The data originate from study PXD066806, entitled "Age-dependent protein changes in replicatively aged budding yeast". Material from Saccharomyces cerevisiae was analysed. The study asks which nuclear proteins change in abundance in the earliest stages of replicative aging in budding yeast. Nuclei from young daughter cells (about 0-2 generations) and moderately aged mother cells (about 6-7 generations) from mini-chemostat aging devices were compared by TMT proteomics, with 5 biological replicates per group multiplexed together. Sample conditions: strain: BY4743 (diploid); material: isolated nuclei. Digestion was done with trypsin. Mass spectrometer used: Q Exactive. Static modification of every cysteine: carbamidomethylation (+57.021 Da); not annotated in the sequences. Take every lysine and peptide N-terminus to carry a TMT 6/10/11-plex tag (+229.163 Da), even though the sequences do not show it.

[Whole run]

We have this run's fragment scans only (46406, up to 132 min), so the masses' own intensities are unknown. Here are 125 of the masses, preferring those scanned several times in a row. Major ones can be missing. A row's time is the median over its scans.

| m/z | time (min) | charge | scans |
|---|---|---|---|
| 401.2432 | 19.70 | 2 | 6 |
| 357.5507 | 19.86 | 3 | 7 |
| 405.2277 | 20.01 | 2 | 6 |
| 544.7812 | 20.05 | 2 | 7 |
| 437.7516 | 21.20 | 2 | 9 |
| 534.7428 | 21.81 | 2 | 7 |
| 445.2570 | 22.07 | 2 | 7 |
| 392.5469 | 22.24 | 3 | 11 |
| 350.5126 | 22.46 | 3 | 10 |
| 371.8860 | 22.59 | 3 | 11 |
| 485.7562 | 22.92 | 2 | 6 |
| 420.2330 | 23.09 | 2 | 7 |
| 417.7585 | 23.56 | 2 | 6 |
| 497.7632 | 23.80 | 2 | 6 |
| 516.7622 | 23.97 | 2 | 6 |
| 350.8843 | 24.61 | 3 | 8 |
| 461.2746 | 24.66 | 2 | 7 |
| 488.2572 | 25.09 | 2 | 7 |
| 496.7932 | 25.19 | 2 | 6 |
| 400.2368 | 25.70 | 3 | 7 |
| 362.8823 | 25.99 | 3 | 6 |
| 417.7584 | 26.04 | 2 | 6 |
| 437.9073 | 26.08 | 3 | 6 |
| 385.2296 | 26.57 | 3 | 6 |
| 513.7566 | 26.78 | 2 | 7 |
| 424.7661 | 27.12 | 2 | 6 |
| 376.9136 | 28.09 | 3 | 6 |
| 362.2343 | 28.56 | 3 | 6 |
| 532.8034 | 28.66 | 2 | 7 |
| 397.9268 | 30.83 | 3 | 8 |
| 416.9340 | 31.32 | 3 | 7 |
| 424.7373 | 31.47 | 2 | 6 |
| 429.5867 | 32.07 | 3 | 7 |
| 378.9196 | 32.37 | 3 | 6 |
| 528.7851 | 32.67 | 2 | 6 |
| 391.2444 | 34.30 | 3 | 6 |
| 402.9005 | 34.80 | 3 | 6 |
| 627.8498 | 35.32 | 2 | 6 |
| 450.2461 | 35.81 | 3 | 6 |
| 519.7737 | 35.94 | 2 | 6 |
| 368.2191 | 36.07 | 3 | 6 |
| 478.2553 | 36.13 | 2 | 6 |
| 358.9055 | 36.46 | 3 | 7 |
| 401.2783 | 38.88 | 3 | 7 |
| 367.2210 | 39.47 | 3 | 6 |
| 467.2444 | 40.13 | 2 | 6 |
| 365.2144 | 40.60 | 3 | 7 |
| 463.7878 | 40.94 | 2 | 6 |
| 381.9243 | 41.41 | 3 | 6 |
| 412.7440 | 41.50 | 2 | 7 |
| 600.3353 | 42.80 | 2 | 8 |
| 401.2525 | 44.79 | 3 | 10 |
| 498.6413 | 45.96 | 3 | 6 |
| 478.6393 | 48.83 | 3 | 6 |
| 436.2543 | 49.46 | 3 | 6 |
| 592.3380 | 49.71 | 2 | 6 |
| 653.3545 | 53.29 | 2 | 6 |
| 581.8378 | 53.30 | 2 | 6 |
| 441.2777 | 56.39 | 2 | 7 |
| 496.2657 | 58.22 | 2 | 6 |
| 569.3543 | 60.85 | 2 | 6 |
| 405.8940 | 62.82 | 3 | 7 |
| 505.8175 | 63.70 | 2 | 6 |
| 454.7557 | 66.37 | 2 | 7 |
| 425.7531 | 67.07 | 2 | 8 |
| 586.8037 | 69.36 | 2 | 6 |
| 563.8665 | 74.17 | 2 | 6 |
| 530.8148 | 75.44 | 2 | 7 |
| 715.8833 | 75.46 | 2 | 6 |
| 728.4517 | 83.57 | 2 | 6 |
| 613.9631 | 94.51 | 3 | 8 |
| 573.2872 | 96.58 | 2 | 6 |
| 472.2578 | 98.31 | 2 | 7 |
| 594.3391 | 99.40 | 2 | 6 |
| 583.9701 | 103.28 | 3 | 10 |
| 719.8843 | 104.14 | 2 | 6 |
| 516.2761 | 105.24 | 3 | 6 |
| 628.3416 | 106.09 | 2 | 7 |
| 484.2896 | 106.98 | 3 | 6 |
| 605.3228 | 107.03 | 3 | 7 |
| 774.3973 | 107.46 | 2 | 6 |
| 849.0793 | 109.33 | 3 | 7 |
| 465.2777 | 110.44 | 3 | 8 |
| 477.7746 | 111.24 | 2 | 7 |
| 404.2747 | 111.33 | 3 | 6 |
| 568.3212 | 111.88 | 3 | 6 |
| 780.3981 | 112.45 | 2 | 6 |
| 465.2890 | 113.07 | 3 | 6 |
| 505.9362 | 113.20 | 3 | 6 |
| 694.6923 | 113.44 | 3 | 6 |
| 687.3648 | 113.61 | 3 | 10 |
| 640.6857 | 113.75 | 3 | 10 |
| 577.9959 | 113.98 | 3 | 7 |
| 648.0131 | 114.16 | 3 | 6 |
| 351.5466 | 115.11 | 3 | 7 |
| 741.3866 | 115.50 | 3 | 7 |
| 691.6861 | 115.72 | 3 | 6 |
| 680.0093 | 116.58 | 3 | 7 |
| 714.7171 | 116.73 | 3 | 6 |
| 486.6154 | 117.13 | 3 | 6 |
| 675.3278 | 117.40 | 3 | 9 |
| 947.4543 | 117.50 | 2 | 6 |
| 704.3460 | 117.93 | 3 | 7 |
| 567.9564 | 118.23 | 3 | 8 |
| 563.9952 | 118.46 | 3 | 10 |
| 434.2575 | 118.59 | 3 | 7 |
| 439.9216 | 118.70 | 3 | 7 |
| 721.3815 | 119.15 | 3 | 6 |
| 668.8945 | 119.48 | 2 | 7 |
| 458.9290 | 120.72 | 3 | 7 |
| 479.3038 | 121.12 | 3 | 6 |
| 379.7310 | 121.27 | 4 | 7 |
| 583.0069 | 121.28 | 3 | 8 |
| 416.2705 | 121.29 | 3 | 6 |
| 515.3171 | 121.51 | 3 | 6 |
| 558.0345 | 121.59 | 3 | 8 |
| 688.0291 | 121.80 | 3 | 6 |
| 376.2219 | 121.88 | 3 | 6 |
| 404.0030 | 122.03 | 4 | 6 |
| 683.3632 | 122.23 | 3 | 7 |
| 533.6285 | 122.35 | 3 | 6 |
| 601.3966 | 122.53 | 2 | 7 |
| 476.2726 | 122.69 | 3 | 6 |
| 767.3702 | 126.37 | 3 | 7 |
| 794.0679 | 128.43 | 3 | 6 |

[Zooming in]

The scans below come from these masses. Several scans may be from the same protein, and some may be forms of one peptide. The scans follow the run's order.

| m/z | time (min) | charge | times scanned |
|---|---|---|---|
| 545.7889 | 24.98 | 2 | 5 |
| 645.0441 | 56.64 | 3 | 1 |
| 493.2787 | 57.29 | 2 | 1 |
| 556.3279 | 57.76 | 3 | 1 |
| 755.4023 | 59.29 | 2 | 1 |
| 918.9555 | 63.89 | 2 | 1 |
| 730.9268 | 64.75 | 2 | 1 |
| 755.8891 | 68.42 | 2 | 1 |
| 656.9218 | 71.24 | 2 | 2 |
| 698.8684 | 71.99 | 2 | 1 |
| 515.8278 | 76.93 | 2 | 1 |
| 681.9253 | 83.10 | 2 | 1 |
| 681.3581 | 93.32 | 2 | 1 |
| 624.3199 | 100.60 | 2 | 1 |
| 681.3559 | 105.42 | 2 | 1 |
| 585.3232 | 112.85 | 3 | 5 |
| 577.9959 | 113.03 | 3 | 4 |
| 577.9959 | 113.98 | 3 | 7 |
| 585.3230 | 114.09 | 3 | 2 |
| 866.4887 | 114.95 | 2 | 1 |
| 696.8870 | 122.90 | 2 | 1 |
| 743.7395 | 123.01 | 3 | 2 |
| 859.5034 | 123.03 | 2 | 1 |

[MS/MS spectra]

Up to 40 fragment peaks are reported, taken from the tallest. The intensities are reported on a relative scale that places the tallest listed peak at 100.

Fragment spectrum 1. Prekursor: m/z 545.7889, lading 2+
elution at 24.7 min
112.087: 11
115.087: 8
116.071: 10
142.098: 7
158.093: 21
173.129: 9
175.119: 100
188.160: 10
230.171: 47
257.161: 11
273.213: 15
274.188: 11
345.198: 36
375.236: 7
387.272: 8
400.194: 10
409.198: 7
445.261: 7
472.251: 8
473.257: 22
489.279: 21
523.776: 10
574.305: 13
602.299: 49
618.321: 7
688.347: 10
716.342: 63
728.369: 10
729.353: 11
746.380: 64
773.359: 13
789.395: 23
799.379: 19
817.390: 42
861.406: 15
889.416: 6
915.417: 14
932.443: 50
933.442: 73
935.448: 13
Interpreted peaks: {"R-17 immonium": 112.087, "y1-17": 158.093, "y1": 175.119, "intact tag": 230.171, "y2-17": 257.161, "y2": 274.188, "b1": 345.198, "y3": 375.236, "a2": 445.261, "y4-17": 472.251, "b2": 473.257, "y4": 489.279, "a3": 574.305, "b3": 602.299, "y5": 618.321, "a4": 688.347, "b4": 716.342, "y6-18": 728.369, "y6-17": 729.353, "y6": 746.380, "a5": 789.395, "b5-18": 799.379, "b5": 817.390}
Rank 1: DQENTVR (confidence 99%)

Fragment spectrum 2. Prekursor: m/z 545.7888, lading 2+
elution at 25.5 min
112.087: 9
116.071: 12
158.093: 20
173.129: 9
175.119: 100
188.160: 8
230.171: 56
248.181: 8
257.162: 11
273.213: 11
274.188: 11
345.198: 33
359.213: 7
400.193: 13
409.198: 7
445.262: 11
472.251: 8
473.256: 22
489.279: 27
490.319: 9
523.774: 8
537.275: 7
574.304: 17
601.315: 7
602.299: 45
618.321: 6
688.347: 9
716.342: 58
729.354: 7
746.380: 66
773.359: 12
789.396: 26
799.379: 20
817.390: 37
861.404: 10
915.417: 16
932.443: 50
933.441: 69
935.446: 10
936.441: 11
Same precursor as scan 1. The peaks in common include that scan's b3, b4, b5, y1, y2, y4, y5 and y6.
Interpreted peaks: {"R-17 immonium": 112.087, "y1-17": 158.093, "y1": 175.119, "intact tag": 230.171, "y2-17": 257.162, "y2": 274.188, "b1": 345.198, "a2": 445.262, "y4-17": 472.251, "b2": 473.256, "y4": 489.279, "precursor-17^2": 537.275, "a3": 574.304, "b3": 602.299, "y5": 618.321, "a4": 688.347, "b4": 716.342, "y6-17": 729.354, "y6": 746.380, "a5": 789.396, "b5-18": 799.379, "b5": 817.390}
Rank 1: DQENTVR (confidence 99%)

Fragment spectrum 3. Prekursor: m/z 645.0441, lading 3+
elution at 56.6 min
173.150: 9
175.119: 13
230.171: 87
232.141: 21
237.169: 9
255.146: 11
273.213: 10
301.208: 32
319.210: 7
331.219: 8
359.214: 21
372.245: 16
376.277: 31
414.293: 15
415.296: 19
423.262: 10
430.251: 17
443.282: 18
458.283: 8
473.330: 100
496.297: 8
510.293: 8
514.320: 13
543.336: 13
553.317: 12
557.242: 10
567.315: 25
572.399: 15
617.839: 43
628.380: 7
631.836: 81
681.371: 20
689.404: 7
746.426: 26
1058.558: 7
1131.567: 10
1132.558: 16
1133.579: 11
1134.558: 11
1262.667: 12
Interpreted peaks: {"intact tag": 230.171, "y2^2": 237.169, "y1": 376.277, "b3^2": 423.262, "y2": 473.330, "b5^2": 510.293, "b6^2": 567.315, "y3": 572.399, "b7^2": 631.836, "b8^2": 681.371, "b7": 1262.667}
Rank 1: KEESSNEVVPK (confidence 99%)

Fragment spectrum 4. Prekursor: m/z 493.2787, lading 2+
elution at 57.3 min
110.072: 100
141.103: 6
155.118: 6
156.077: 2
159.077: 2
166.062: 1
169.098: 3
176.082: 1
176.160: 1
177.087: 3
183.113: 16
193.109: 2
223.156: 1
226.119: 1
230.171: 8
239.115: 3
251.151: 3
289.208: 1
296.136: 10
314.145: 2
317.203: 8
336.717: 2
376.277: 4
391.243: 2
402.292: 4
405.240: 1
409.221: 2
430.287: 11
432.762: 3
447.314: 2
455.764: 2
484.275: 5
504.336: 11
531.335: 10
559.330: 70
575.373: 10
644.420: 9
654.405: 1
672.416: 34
Interpreted peaks: {"H immonium": 110.072, "y2-18": 159.077, "y2": 177.087, "int LH-28": 223.156, "intact tag": 230.171, "int HT": 239.115, "int LH": 251.151, "a1": 289.208, "y3-18": 296.136, "y3": 314.145, "b1": 317.203, "a2": 402.292, "b5^2": 405.240, "y4-18": 409.221, "b2": 430.287, "b6^2": 455.764, "precursor-18^2": 484.275, "a3": 531.335, "b3": 559.330, "a4": 644.420, "b4-18": 654.405, "b4": 672.416}
Rank 1: SIELHTG (confidence 98%)

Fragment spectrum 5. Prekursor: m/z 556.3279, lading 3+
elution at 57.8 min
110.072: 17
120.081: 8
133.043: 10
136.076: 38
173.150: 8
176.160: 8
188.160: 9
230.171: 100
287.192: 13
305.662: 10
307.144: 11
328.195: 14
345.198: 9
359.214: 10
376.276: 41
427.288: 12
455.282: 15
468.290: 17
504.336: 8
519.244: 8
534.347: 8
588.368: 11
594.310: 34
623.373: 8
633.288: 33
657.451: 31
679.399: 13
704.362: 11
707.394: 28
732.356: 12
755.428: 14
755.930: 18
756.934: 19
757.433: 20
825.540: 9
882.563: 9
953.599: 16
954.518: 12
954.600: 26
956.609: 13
Interpreted peaks: {"F immonium": 120.081, "intact tag": 230.171, "b1": 345.198, "y1": 376.276, "y2": 504.336}
Rank 1: DKNFAEQK (confidence 90%)

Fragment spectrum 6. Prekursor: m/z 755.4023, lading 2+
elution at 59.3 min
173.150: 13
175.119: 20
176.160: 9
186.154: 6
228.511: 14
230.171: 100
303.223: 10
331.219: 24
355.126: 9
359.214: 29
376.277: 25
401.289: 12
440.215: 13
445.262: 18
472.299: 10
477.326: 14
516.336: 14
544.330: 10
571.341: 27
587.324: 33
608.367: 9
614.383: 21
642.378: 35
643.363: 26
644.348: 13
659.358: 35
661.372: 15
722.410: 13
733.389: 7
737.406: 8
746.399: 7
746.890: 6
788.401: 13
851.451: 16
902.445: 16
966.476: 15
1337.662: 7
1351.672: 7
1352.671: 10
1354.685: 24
Interpreted peaks: {"intact tag": 230.171, "a1": 303.223, "b1": 331.219, "y1": 376.277, "b2": 445.262, "y2": 477.326, "a3": 516.336, "b3": 544.330, "y3": 608.367, "b4": 659.358, "y4": 722.410, "precursor-18^2": 746.399, "precursor-17^2": 746.890, "b5": 788.401, "y5": 851.451, "b6": 902.445, "y6": 966.476}
Rank 1: TNVDENMTK (confidence 99%)

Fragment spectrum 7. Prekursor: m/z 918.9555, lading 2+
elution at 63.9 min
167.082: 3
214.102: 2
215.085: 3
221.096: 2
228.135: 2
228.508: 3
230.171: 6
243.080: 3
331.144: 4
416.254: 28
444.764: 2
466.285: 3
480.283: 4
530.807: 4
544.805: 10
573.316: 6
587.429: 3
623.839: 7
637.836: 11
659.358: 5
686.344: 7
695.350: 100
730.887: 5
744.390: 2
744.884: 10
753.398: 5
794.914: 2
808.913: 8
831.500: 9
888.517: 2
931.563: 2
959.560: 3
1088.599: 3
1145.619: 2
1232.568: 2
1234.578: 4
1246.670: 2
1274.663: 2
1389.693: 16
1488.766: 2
Interpreted peaks: {"y2": 221.096, "int VQ": 228.135, "intact tag": 230.171, "y3-18": 331.144, "b6^2": 544.805, "b7^2": 573.316, "b1": 587.429, "b8^2": 637.836, "b9-18^2": 686.344, "b9^2": 695.350, "b10^2": 744.884, "b11^2": 808.913, "b3": 831.500, "b4": 888.517, "a5": 931.563, "b5": 959.560, "b6": 1088.599, "b7": 1145.619, "a8": 1246.670, "b8": 1274.663, "b9": 1389.693, "b10": 1488.766}
Rank 1: KEDGAEGEDVQMA (confidence 99%)

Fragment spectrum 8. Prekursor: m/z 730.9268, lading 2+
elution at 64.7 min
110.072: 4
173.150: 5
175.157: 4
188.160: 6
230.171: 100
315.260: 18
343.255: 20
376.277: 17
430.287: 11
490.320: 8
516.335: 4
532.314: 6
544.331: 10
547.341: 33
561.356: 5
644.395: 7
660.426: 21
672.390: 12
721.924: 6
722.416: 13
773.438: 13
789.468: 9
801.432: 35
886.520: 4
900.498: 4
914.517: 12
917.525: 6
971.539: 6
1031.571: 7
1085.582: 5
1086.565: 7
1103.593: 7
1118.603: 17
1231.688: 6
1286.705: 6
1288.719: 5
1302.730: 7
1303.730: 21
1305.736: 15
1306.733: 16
Interpreted peaks: {"intact tag": 230.171, "a1": 315.260, "b1": 343.255, "y1": 376.277, "b2": 430.287, "y2": 490.320, "a3": 516.335, "b3": 544.331, "y3": 547.341, "a4": 644.395, "y4": 660.426, "b4": 672.390, "precursor-18^2": 721.924, "precursor-17^2": 722.416, "a5": 773.438, "y5": 789.468, "b5": 801.432, "a6": 886.520, "y6-17": 900.498, "b6": 914.517, "y6": 917.525, "b7": 971.539, "y7": 1031.571, "b8": 1085.582, "y8": 1118.603}
Rank 1: LSNQEIGNK (confidence 99%)

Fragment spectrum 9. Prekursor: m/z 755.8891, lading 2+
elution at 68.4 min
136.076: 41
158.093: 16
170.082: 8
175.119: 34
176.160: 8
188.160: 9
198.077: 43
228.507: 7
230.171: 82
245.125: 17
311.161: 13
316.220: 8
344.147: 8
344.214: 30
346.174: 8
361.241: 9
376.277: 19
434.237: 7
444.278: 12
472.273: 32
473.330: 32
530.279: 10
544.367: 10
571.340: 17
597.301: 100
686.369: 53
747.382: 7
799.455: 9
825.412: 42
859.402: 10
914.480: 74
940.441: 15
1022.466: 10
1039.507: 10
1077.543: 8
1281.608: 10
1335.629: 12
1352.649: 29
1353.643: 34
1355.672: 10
Interpreted peaks: {"Y immonium": 136.076, "y1-17": 158.093, "y1": 175.119, "intact tag": 230.171, "y2-17": 245.125, "a1": 316.220, "int DLD": 344.147, "b1": 344.214, "y3-17": 346.174, "y4": 434.237, "a2": 444.278, "b2": 472.273, "b3": 571.340, "y5": 597.301, "b4": 686.369, "precursor-17^2": 747.382, "b5": 799.455, "y7": 825.412, "b6": 914.480, "y8": 940.441, "y9": 1039.507, "b7": 1077.543}
Rank 1: NQVDLDYATSR (confidence 99%)

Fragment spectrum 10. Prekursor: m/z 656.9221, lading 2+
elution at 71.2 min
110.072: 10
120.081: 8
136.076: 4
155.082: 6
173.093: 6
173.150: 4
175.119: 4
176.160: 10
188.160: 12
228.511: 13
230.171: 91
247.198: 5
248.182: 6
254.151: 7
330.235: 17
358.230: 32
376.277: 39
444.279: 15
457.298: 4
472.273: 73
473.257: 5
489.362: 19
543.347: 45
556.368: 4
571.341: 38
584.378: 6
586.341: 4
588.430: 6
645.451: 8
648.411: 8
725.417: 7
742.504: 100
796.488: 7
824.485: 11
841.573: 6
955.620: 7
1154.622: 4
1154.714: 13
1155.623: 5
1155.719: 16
Interpreted peaks: {"int PG": 155.082, "intact tag": 230.171, "int VPG": 254.151, "a1": 330.235, "b1": 358.230, "y1": 376.277, "a2": 444.279, "b2": 472.273, "y2": 489.362, "a3": 543.347, "b3": 571.341, "y3": 588.430, "y4": 645.451, "precursor-17^2": 648.411, "b5": 725.417, "y5": 742.504, "a6": 796.488, "b6": 824.485, "y6": 841.573, "y7": 955.620}
Rank 1: QNVPGVLK (confidence 99%)

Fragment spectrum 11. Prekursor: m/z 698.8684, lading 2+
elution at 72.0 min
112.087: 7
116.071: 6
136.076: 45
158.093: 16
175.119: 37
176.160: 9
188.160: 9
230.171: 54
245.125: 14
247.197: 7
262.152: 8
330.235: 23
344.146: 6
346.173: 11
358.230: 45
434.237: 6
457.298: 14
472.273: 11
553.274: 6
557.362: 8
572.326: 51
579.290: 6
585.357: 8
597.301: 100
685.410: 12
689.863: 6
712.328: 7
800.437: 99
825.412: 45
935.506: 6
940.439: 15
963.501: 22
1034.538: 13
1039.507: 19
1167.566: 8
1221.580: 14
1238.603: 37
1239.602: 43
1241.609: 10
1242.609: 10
Compared with scan 9, this peptide measures about 114.04 Da lighter. Recurring here: scan 9's y1, y4, y5, y7, y8 and y9. Shifted by that mass: scan 9's b2 to 358.230 (b1 here), b3 to 457.298 (b2 here), b4 to 572.326 (b3 here), b5 to 685.410 (b4 here), b6 to 800.437 (b5 here).
Interpreted peaks: {"R-17 immonium": 112.087, "Y immonium": 136.076, "y1-17": 158.093, "y1": 175.119, "intact tag": 230.171, "y2-17": 245.125, "y2": 262.152, "a1": 330.235, "int DLD": 344.146, "y3-17": 346.173, "b1": 358.230, "y4": 434.237, "b2": 457.298, "b3": 572.326, "y5-18": 579.290, "y5": 597.301, "b4": 685.410, "precursor-18^2": 689.863, "y6": 712.328, "b5": 800.437, "y7": 825.412, "a6": 935.506, "y8": 940.439, "b6": 963.501, "b7": 1034.538, "y9": 1039.507}
Rank 1: QVDLDYATSR (confidence 99%)

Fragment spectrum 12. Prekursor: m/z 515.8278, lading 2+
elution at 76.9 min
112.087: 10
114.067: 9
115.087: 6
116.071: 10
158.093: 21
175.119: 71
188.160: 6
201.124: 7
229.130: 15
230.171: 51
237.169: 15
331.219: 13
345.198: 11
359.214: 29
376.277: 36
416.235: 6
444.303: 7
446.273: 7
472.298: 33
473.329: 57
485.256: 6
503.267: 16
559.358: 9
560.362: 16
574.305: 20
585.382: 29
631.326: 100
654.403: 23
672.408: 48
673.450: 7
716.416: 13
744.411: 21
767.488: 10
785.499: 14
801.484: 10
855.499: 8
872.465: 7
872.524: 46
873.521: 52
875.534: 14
Interpreted peaks: {"R-17 immonium": 112.087, "y1-17": 158.093, "y1": 175.119, "y2-17": 229.130, "intact tag": 230.171, "a1": 331.219, "b1": 359.214, "a2": 444.303, "y4": 446.273, "b2": 472.298, "y5": 559.358, "b3": 585.382, "b4-18": 654.403, "b4": 672.408, "b5-18": 767.488, "b5": 785.499}
Rank 1: EIISLAR (confidence 99%)

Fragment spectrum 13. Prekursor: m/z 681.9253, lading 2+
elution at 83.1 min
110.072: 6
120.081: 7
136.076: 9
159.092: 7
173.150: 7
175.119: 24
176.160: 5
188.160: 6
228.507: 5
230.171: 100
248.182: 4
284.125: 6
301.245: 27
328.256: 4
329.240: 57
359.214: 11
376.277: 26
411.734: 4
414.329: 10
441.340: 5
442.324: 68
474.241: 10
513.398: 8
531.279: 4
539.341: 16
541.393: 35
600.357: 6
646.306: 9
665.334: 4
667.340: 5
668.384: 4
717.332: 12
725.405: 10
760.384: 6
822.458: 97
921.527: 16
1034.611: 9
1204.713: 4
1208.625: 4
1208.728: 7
Interpreted peaks: {"Y immonium": 136.076, "intact tag": 230.171, "int PGE": 284.125, "a1": 301.245, "b1": 329.240, "y1": 376.277, "y5^2": 411.734, "a2": 414.329, "b2": 442.324, "a3": 513.398, "y2": 539.341, "b3": 541.393, "y3": 668.384, "y4": 725.405, "y5": 822.458, "y6": 921.527, "y7": 1034.611}
Rank 1: VIVPGEYK (confidence 99%)

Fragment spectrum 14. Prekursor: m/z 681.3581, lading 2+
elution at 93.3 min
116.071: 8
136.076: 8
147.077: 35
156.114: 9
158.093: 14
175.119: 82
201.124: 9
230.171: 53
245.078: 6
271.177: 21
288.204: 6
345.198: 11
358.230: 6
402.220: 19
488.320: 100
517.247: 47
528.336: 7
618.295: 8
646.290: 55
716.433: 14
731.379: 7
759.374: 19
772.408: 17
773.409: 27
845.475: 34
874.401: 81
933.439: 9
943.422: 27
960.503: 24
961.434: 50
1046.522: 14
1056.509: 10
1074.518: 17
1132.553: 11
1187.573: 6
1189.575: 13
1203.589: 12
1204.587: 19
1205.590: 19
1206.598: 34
Interpreted peaks: {"y1-17": 158.093, "y1": 175.119, "int SL": 201.124, "intact tag": 230.171, "int DE": 245.078, "y2-17": 271.177, "y2": 288.204, "b2": 402.220, "y4": 488.320, "b3": 517.247, "a4": 618.295, "b4": 646.290, "y6": 716.433, "a5": 731.379, "b5": 759.374, "y7": 845.475, "b6": 874.401, "a7": 933.439, "b7-18": 943.422, "y8": 960.503, "b7": 961.434, "a8": 1046.522, "b8-18": 1056.509, "b8": 1074.518}
Rank 1: GDDELDSLIR (confidence 99%)

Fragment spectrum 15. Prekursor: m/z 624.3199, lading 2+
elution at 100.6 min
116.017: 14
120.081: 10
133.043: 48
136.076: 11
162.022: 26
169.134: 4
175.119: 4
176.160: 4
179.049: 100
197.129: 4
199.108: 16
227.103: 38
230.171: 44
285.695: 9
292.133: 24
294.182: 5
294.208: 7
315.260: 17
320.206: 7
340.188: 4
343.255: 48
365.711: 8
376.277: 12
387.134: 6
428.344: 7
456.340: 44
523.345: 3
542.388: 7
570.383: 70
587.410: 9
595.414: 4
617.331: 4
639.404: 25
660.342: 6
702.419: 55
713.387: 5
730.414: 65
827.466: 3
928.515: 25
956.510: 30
Interpreted peaks: {"C(cam) immonium": 133.043, "y1": 179.049, "int PE-28": 199.108, "int PE": 227.103, "intact tag": 230.171, "y2": 292.133, "a1": 315.260, "int PEL": 340.188, "b1": 343.255, "int CPE": 387.134, "a2": 428.344, "b2": 456.340, "a3": 542.388, "b3": 570.383, "a4": 702.419, "b4-17": 713.387, "b4": 730.414, "b5": 827.466, "a6": 928.515, "b6": 956.510}
Rank 1: LINCPELC (confidence 99%)

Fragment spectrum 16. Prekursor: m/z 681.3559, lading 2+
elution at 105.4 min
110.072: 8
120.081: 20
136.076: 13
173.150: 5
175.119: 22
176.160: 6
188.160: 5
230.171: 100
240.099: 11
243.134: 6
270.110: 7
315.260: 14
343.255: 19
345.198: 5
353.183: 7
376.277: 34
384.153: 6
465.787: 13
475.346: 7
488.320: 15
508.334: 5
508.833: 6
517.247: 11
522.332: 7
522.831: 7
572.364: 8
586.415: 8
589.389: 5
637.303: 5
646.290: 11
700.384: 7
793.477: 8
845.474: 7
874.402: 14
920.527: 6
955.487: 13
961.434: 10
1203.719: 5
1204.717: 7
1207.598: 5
Same precursor as scan 14, but 12 min later. Shared peaks include that scan's b3, b4, b6, b7, y1, y4 and y7.
Interpreted peaks: {"y1": 175.119, "intact tag": 230.171, "y4": 488.320, "b3": 517.247, "b4": 646.290, "y7": 845.474, "b6": 874.402, "b7": 961.434}
Rank 1: GDDELDSLIR (confidence 99%)

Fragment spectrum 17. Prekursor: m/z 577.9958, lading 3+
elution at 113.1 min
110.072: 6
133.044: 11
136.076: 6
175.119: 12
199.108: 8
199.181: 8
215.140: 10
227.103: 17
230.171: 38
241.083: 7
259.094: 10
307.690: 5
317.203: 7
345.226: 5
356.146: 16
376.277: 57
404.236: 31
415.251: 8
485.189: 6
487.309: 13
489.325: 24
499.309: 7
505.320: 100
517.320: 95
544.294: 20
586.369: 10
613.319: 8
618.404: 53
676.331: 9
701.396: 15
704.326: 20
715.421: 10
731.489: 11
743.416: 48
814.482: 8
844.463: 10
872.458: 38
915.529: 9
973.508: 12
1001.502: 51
Interpreted peaks: {"int PE-28": 199.108, "int PE": 227.103, "intact tag": 230.171, "int EE-18": 241.083, "int EE": 259.094, "b1": 317.203, "int PEE": 356.146, "y1": 376.277, "b2": 404.236, "int PEEE": 485.189, "y2-18": 487.309, "a3": 489.325, "b3-18": 499.309, "y2": 505.320, "b3": 517.320, "y3": 618.404, "a5": 715.421, "y4": 731.489, "b5": 743.416, "a6": 844.463, "b6": 872.458, "a7": 973.508, "b7": 1001.502}
Rank 1: SSLPEEELIEK (confidence 99%)

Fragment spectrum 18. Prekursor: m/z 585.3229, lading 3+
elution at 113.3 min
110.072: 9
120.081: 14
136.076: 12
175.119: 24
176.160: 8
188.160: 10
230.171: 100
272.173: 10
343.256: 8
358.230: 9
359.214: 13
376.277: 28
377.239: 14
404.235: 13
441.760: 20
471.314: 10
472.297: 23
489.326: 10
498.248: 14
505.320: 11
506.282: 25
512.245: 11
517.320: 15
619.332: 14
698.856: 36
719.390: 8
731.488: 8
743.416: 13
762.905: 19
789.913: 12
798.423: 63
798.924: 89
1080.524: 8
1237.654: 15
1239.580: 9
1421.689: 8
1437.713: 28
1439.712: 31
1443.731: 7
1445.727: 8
Against scan 17, the neutral mass is about 21.98 Da heavier. The peaks in common include that scan's b2, b3, b5, y1, y2 and y4.
Interpreted peaks: {"intact tag": 230.171, "y1": 376.277, "b2": 404.235, "y5^2": 441.760, "a3": 489.326, "y2": 505.320, "y6^2": 506.282, "b3": 517.320, "y8^2": 619.332, "y10^2": 719.390, "y4": 731.488, "b5": 743.416, "y8": 1237.654}
Rank 1: SSLPEEELIEK + a sodium ion in place of a proton (+21.982 Da) (site open) (confidence 90%)

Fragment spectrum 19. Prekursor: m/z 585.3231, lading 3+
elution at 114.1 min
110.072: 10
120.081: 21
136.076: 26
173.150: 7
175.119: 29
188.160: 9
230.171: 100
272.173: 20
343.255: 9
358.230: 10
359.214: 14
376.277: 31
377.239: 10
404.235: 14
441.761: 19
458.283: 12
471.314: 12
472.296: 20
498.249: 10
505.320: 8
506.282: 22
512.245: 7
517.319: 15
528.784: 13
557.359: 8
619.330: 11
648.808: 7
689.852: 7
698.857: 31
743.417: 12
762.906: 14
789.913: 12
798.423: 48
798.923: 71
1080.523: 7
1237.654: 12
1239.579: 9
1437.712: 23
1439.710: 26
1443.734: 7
Same precursor as scan 18. Shared peaks include that scan's b3, b5, y1, y2, y5^2, y6^2, y8 and y8^2.
Interpreted peaks: {"intact tag": 230.171, "y1": 376.277, "b2": 404.235, "y5^2": 441.761, "y2": 505.320, "y6^2": 506.282, "b3": 517.319, "y8^2": 619.330, "b5": 743.417, "y8": 1237.654}
Rank 1: SSLPEEELIEK with a sodium ion in place of a proton (+21.982 Da) (unlocalised) (confidence 90%)

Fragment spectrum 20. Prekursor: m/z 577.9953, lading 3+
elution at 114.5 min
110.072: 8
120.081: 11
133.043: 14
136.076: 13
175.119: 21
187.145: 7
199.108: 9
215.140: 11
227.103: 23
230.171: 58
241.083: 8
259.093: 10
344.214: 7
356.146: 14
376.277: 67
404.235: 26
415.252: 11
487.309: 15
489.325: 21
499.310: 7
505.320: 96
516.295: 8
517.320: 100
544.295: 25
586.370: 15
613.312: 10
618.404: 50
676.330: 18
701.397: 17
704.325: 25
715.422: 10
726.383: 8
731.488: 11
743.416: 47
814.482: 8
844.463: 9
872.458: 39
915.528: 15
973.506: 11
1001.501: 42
Same precursor as scan 17. Shared peaks include scan 17's b3, b5, b6, b7, y1, y2, y3 and y4.
Interpreted peaks: {"int PE-28": 199.108, "int PE": 227.103, "intact tag": 230.171, "int EE-18": 241.083, "int EE": 259.093, "int PEE": 356.146, "y1": 376.277, "b2": 404.235, "y2-18": 487.309, "a3": 489.325, "b3-18": 499.310, "y2": 505.320, "b3": 517.320, "y3": 618.404, "a5": 715.422, "y4": 731.488, "b5": 743.416, "a6": 844.463, "b6": 872.458, "a7": 973.506, "b7": 1001.501}
Rank 1: SSLPEEELIEK (confidence 99%)

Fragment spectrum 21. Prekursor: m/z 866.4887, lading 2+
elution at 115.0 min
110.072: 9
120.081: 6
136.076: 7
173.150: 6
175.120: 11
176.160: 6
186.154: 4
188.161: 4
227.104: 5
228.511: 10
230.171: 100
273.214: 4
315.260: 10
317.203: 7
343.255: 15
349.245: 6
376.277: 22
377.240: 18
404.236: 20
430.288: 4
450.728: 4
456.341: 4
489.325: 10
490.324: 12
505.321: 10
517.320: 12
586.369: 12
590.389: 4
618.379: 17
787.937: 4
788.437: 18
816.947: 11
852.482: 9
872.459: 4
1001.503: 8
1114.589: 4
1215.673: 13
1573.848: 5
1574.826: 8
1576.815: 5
The same neutral mass as scan 20, at another charge and at about the same time. Shared peaks include that scan's b2, b3, b6, b7, y1 and y2.
Interpreted peaks: {"intact tag": 230.171, "b1": 317.203, "y1": 376.277, "b2": 404.236, "a3": 489.325, "y2": 505.321, "b3": 517.320, "b6": 872.459, "b7": 1001.503, "b8": 1114.589, "y8": 1215.673}
Rank 1: SSLPEEELIEK (confidence 99%)

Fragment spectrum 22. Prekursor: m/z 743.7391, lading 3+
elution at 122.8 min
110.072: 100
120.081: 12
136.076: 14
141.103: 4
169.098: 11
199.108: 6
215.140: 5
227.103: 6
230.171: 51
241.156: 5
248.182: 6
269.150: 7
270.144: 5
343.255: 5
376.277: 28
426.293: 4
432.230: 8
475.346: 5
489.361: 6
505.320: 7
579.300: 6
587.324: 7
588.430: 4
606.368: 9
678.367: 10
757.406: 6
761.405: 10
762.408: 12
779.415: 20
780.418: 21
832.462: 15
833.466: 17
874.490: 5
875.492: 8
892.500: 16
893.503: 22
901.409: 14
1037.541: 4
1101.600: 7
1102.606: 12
Interpreted peaks: {"H immonium": 110.072, "F immonium": 120.081, "int PA-28": 141.103, "int PA": 169.098, "int TP": 199.108, "int TL": 215.140, "int PE": 227.103, "intact tag": 230.171, "int PAT": 270.144, "y1": 376.277, "b2": 432.230, "y2": 505.320, "b3": 579.300, "y3": 606.368, "b4": 678.367, "b5-18": 761.405, "b5": 779.415, "y5": 832.462, "b6-18": 874.490, "b6": 892.500, "y8": 1101.600}
Rank 1: SDFVTLHVPATPETEK (confidence 99%)

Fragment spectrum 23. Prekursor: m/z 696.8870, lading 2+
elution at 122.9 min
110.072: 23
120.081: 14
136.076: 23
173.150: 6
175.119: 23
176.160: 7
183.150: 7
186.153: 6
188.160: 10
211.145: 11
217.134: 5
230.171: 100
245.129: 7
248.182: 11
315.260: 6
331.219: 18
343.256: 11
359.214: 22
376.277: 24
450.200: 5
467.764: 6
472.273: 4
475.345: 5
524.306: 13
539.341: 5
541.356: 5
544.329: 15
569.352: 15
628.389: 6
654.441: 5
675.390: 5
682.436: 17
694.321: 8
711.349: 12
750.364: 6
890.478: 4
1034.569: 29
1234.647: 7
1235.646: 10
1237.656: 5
Interpreted peaks: {"F immonium": 120.081, "Y immonium": 136.076, "y1": 175.119, "intact tag": 230.171, "a1": 331.219, "b1": 359.214, "y3-17": 450.200, "a3": 541.356, "b3": 569.352, "a4": 654.441, "b4": 682.436, "y5-17": 694.321, "y5": 711.349, "y8": 1034.569}
Rank 1: EPLIPFYER (confidence 98%)

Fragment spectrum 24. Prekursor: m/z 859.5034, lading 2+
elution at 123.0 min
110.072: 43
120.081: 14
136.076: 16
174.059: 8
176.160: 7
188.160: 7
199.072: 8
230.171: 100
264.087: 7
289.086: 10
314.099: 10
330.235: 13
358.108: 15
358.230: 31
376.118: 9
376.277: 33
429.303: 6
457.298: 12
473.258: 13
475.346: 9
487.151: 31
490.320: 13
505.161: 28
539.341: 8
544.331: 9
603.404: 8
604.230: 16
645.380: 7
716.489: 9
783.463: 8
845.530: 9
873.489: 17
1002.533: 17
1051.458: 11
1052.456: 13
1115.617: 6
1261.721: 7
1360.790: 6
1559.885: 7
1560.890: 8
Interpreted peaks: {"intact tag": 230.171, "a1": 330.235, "b1": 358.230, "y1": 376.277, "a2": 429.303, "b2": 457.298, "y2": 490.320, "b3": 544.331, "y3": 603.404, "b4": 645.380, "y4": 716.489, "y5": 845.530, "b6": 873.489, "b7": 1002.533, "b8": 1115.617, "y9": 1261.721, "y10": 1360.790}
Rank 1: QVSTLDELLNK (confidence 99%)

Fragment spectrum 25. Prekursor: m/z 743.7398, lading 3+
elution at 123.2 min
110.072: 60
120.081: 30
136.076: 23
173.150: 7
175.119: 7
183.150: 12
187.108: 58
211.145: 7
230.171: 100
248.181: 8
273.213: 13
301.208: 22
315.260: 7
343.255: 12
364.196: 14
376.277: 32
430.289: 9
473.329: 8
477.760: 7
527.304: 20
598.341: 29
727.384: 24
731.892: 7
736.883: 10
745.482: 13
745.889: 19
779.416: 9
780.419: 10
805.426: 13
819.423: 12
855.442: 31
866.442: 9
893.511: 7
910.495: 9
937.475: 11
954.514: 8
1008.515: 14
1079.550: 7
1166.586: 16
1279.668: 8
Interpreted peaks: {"H immonium": 110.072, "F immonium": 120.081, "intact tag": 230.171, "y1": 376.277, "b5": 779.416}
Rank 1: SDFVTLHVPATPETEK (confidence 60%); or something unlisted (confidence 40%)

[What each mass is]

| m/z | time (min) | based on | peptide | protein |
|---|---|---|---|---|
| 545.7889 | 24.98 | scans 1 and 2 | DQENTVR | SER3 (or a close relative) |
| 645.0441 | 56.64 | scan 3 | KEESSNEVVPK | POB3 |
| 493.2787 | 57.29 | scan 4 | SIELHTG | SER3 (or a close relative) |
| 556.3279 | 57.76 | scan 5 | DKNFAEQK | PAA1 |
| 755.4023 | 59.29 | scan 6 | TNVDENMTK | POB3 |
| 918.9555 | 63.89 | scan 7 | KEDGAEGEDVQMA | POB3 |
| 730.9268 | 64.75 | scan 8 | LSNQEIGNK | PAA1 |
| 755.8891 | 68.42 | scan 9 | NQVDLDYATSR | SER3 |
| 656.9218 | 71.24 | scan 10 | QNVPGVLK | SER3 |
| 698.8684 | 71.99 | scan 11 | QVDLDYATSR | SER3 |
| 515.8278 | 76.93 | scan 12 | EIISLAR | SER3 (or a close relative) |
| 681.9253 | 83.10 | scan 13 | VIVPGEYK | POB3 |
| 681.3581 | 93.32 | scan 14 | GDDELDSLIR | HTZ1 |
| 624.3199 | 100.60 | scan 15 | LINCPELC | PAA1 |
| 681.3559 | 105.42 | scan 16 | GDDELDSLIR | HTZ1 |
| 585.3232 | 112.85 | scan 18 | SSLPEEELIEK with a sodium ion in place of a proton (+21.982 Da); the site is not settled | SER3 |
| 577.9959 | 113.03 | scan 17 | SSLPEEELIEK | SER3 |
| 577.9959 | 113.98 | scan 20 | SSLPEEELIEK | SER3 |
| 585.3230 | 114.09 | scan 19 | SSLPEEELIEK plus a sodium ion in place of a proton (+21.982 Da), site not determined | SER3 |
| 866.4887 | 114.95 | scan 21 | SSLPEEELIEK | SER3 |
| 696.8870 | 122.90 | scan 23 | EPLIPFYER | PAA1 |
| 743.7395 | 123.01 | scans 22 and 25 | SDFVTLHVPATPETEK | SER3 (or a close relative) |
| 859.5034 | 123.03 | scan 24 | QVSTLDELLNK | SER3 (or a close relative) |

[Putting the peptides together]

- Scans 1, 2, 4, 9, 10, 11, 12, 17, 18, 19, 20, 21, 22 and 24: 9 peptides of D-3-phosphoglycerate dehydrogenase 1 (SER3, P40054). These scans cover residues 87-97, 134-144, 166-172, 178-184, 240-266, 393-399 and 405-412 of its 469 residues. 5 of the peptides could also come from a close relative. Scan 25 may belong here too.
- Scans 3, 6, 7 and 13: 4 peptides of FACT complex subunit POB3 (POB3, Q04636). These scans cover residues 182-214 and 369-376 of its 552 residues.
- Scans 5, 8, 15 and 23: 4 peptides of Polyamine N-acetyltransferase 1 (PAA1, Q12447). These scans cover residues 48-55, 131-139, 146-154 and 169-176 of its 191 residues.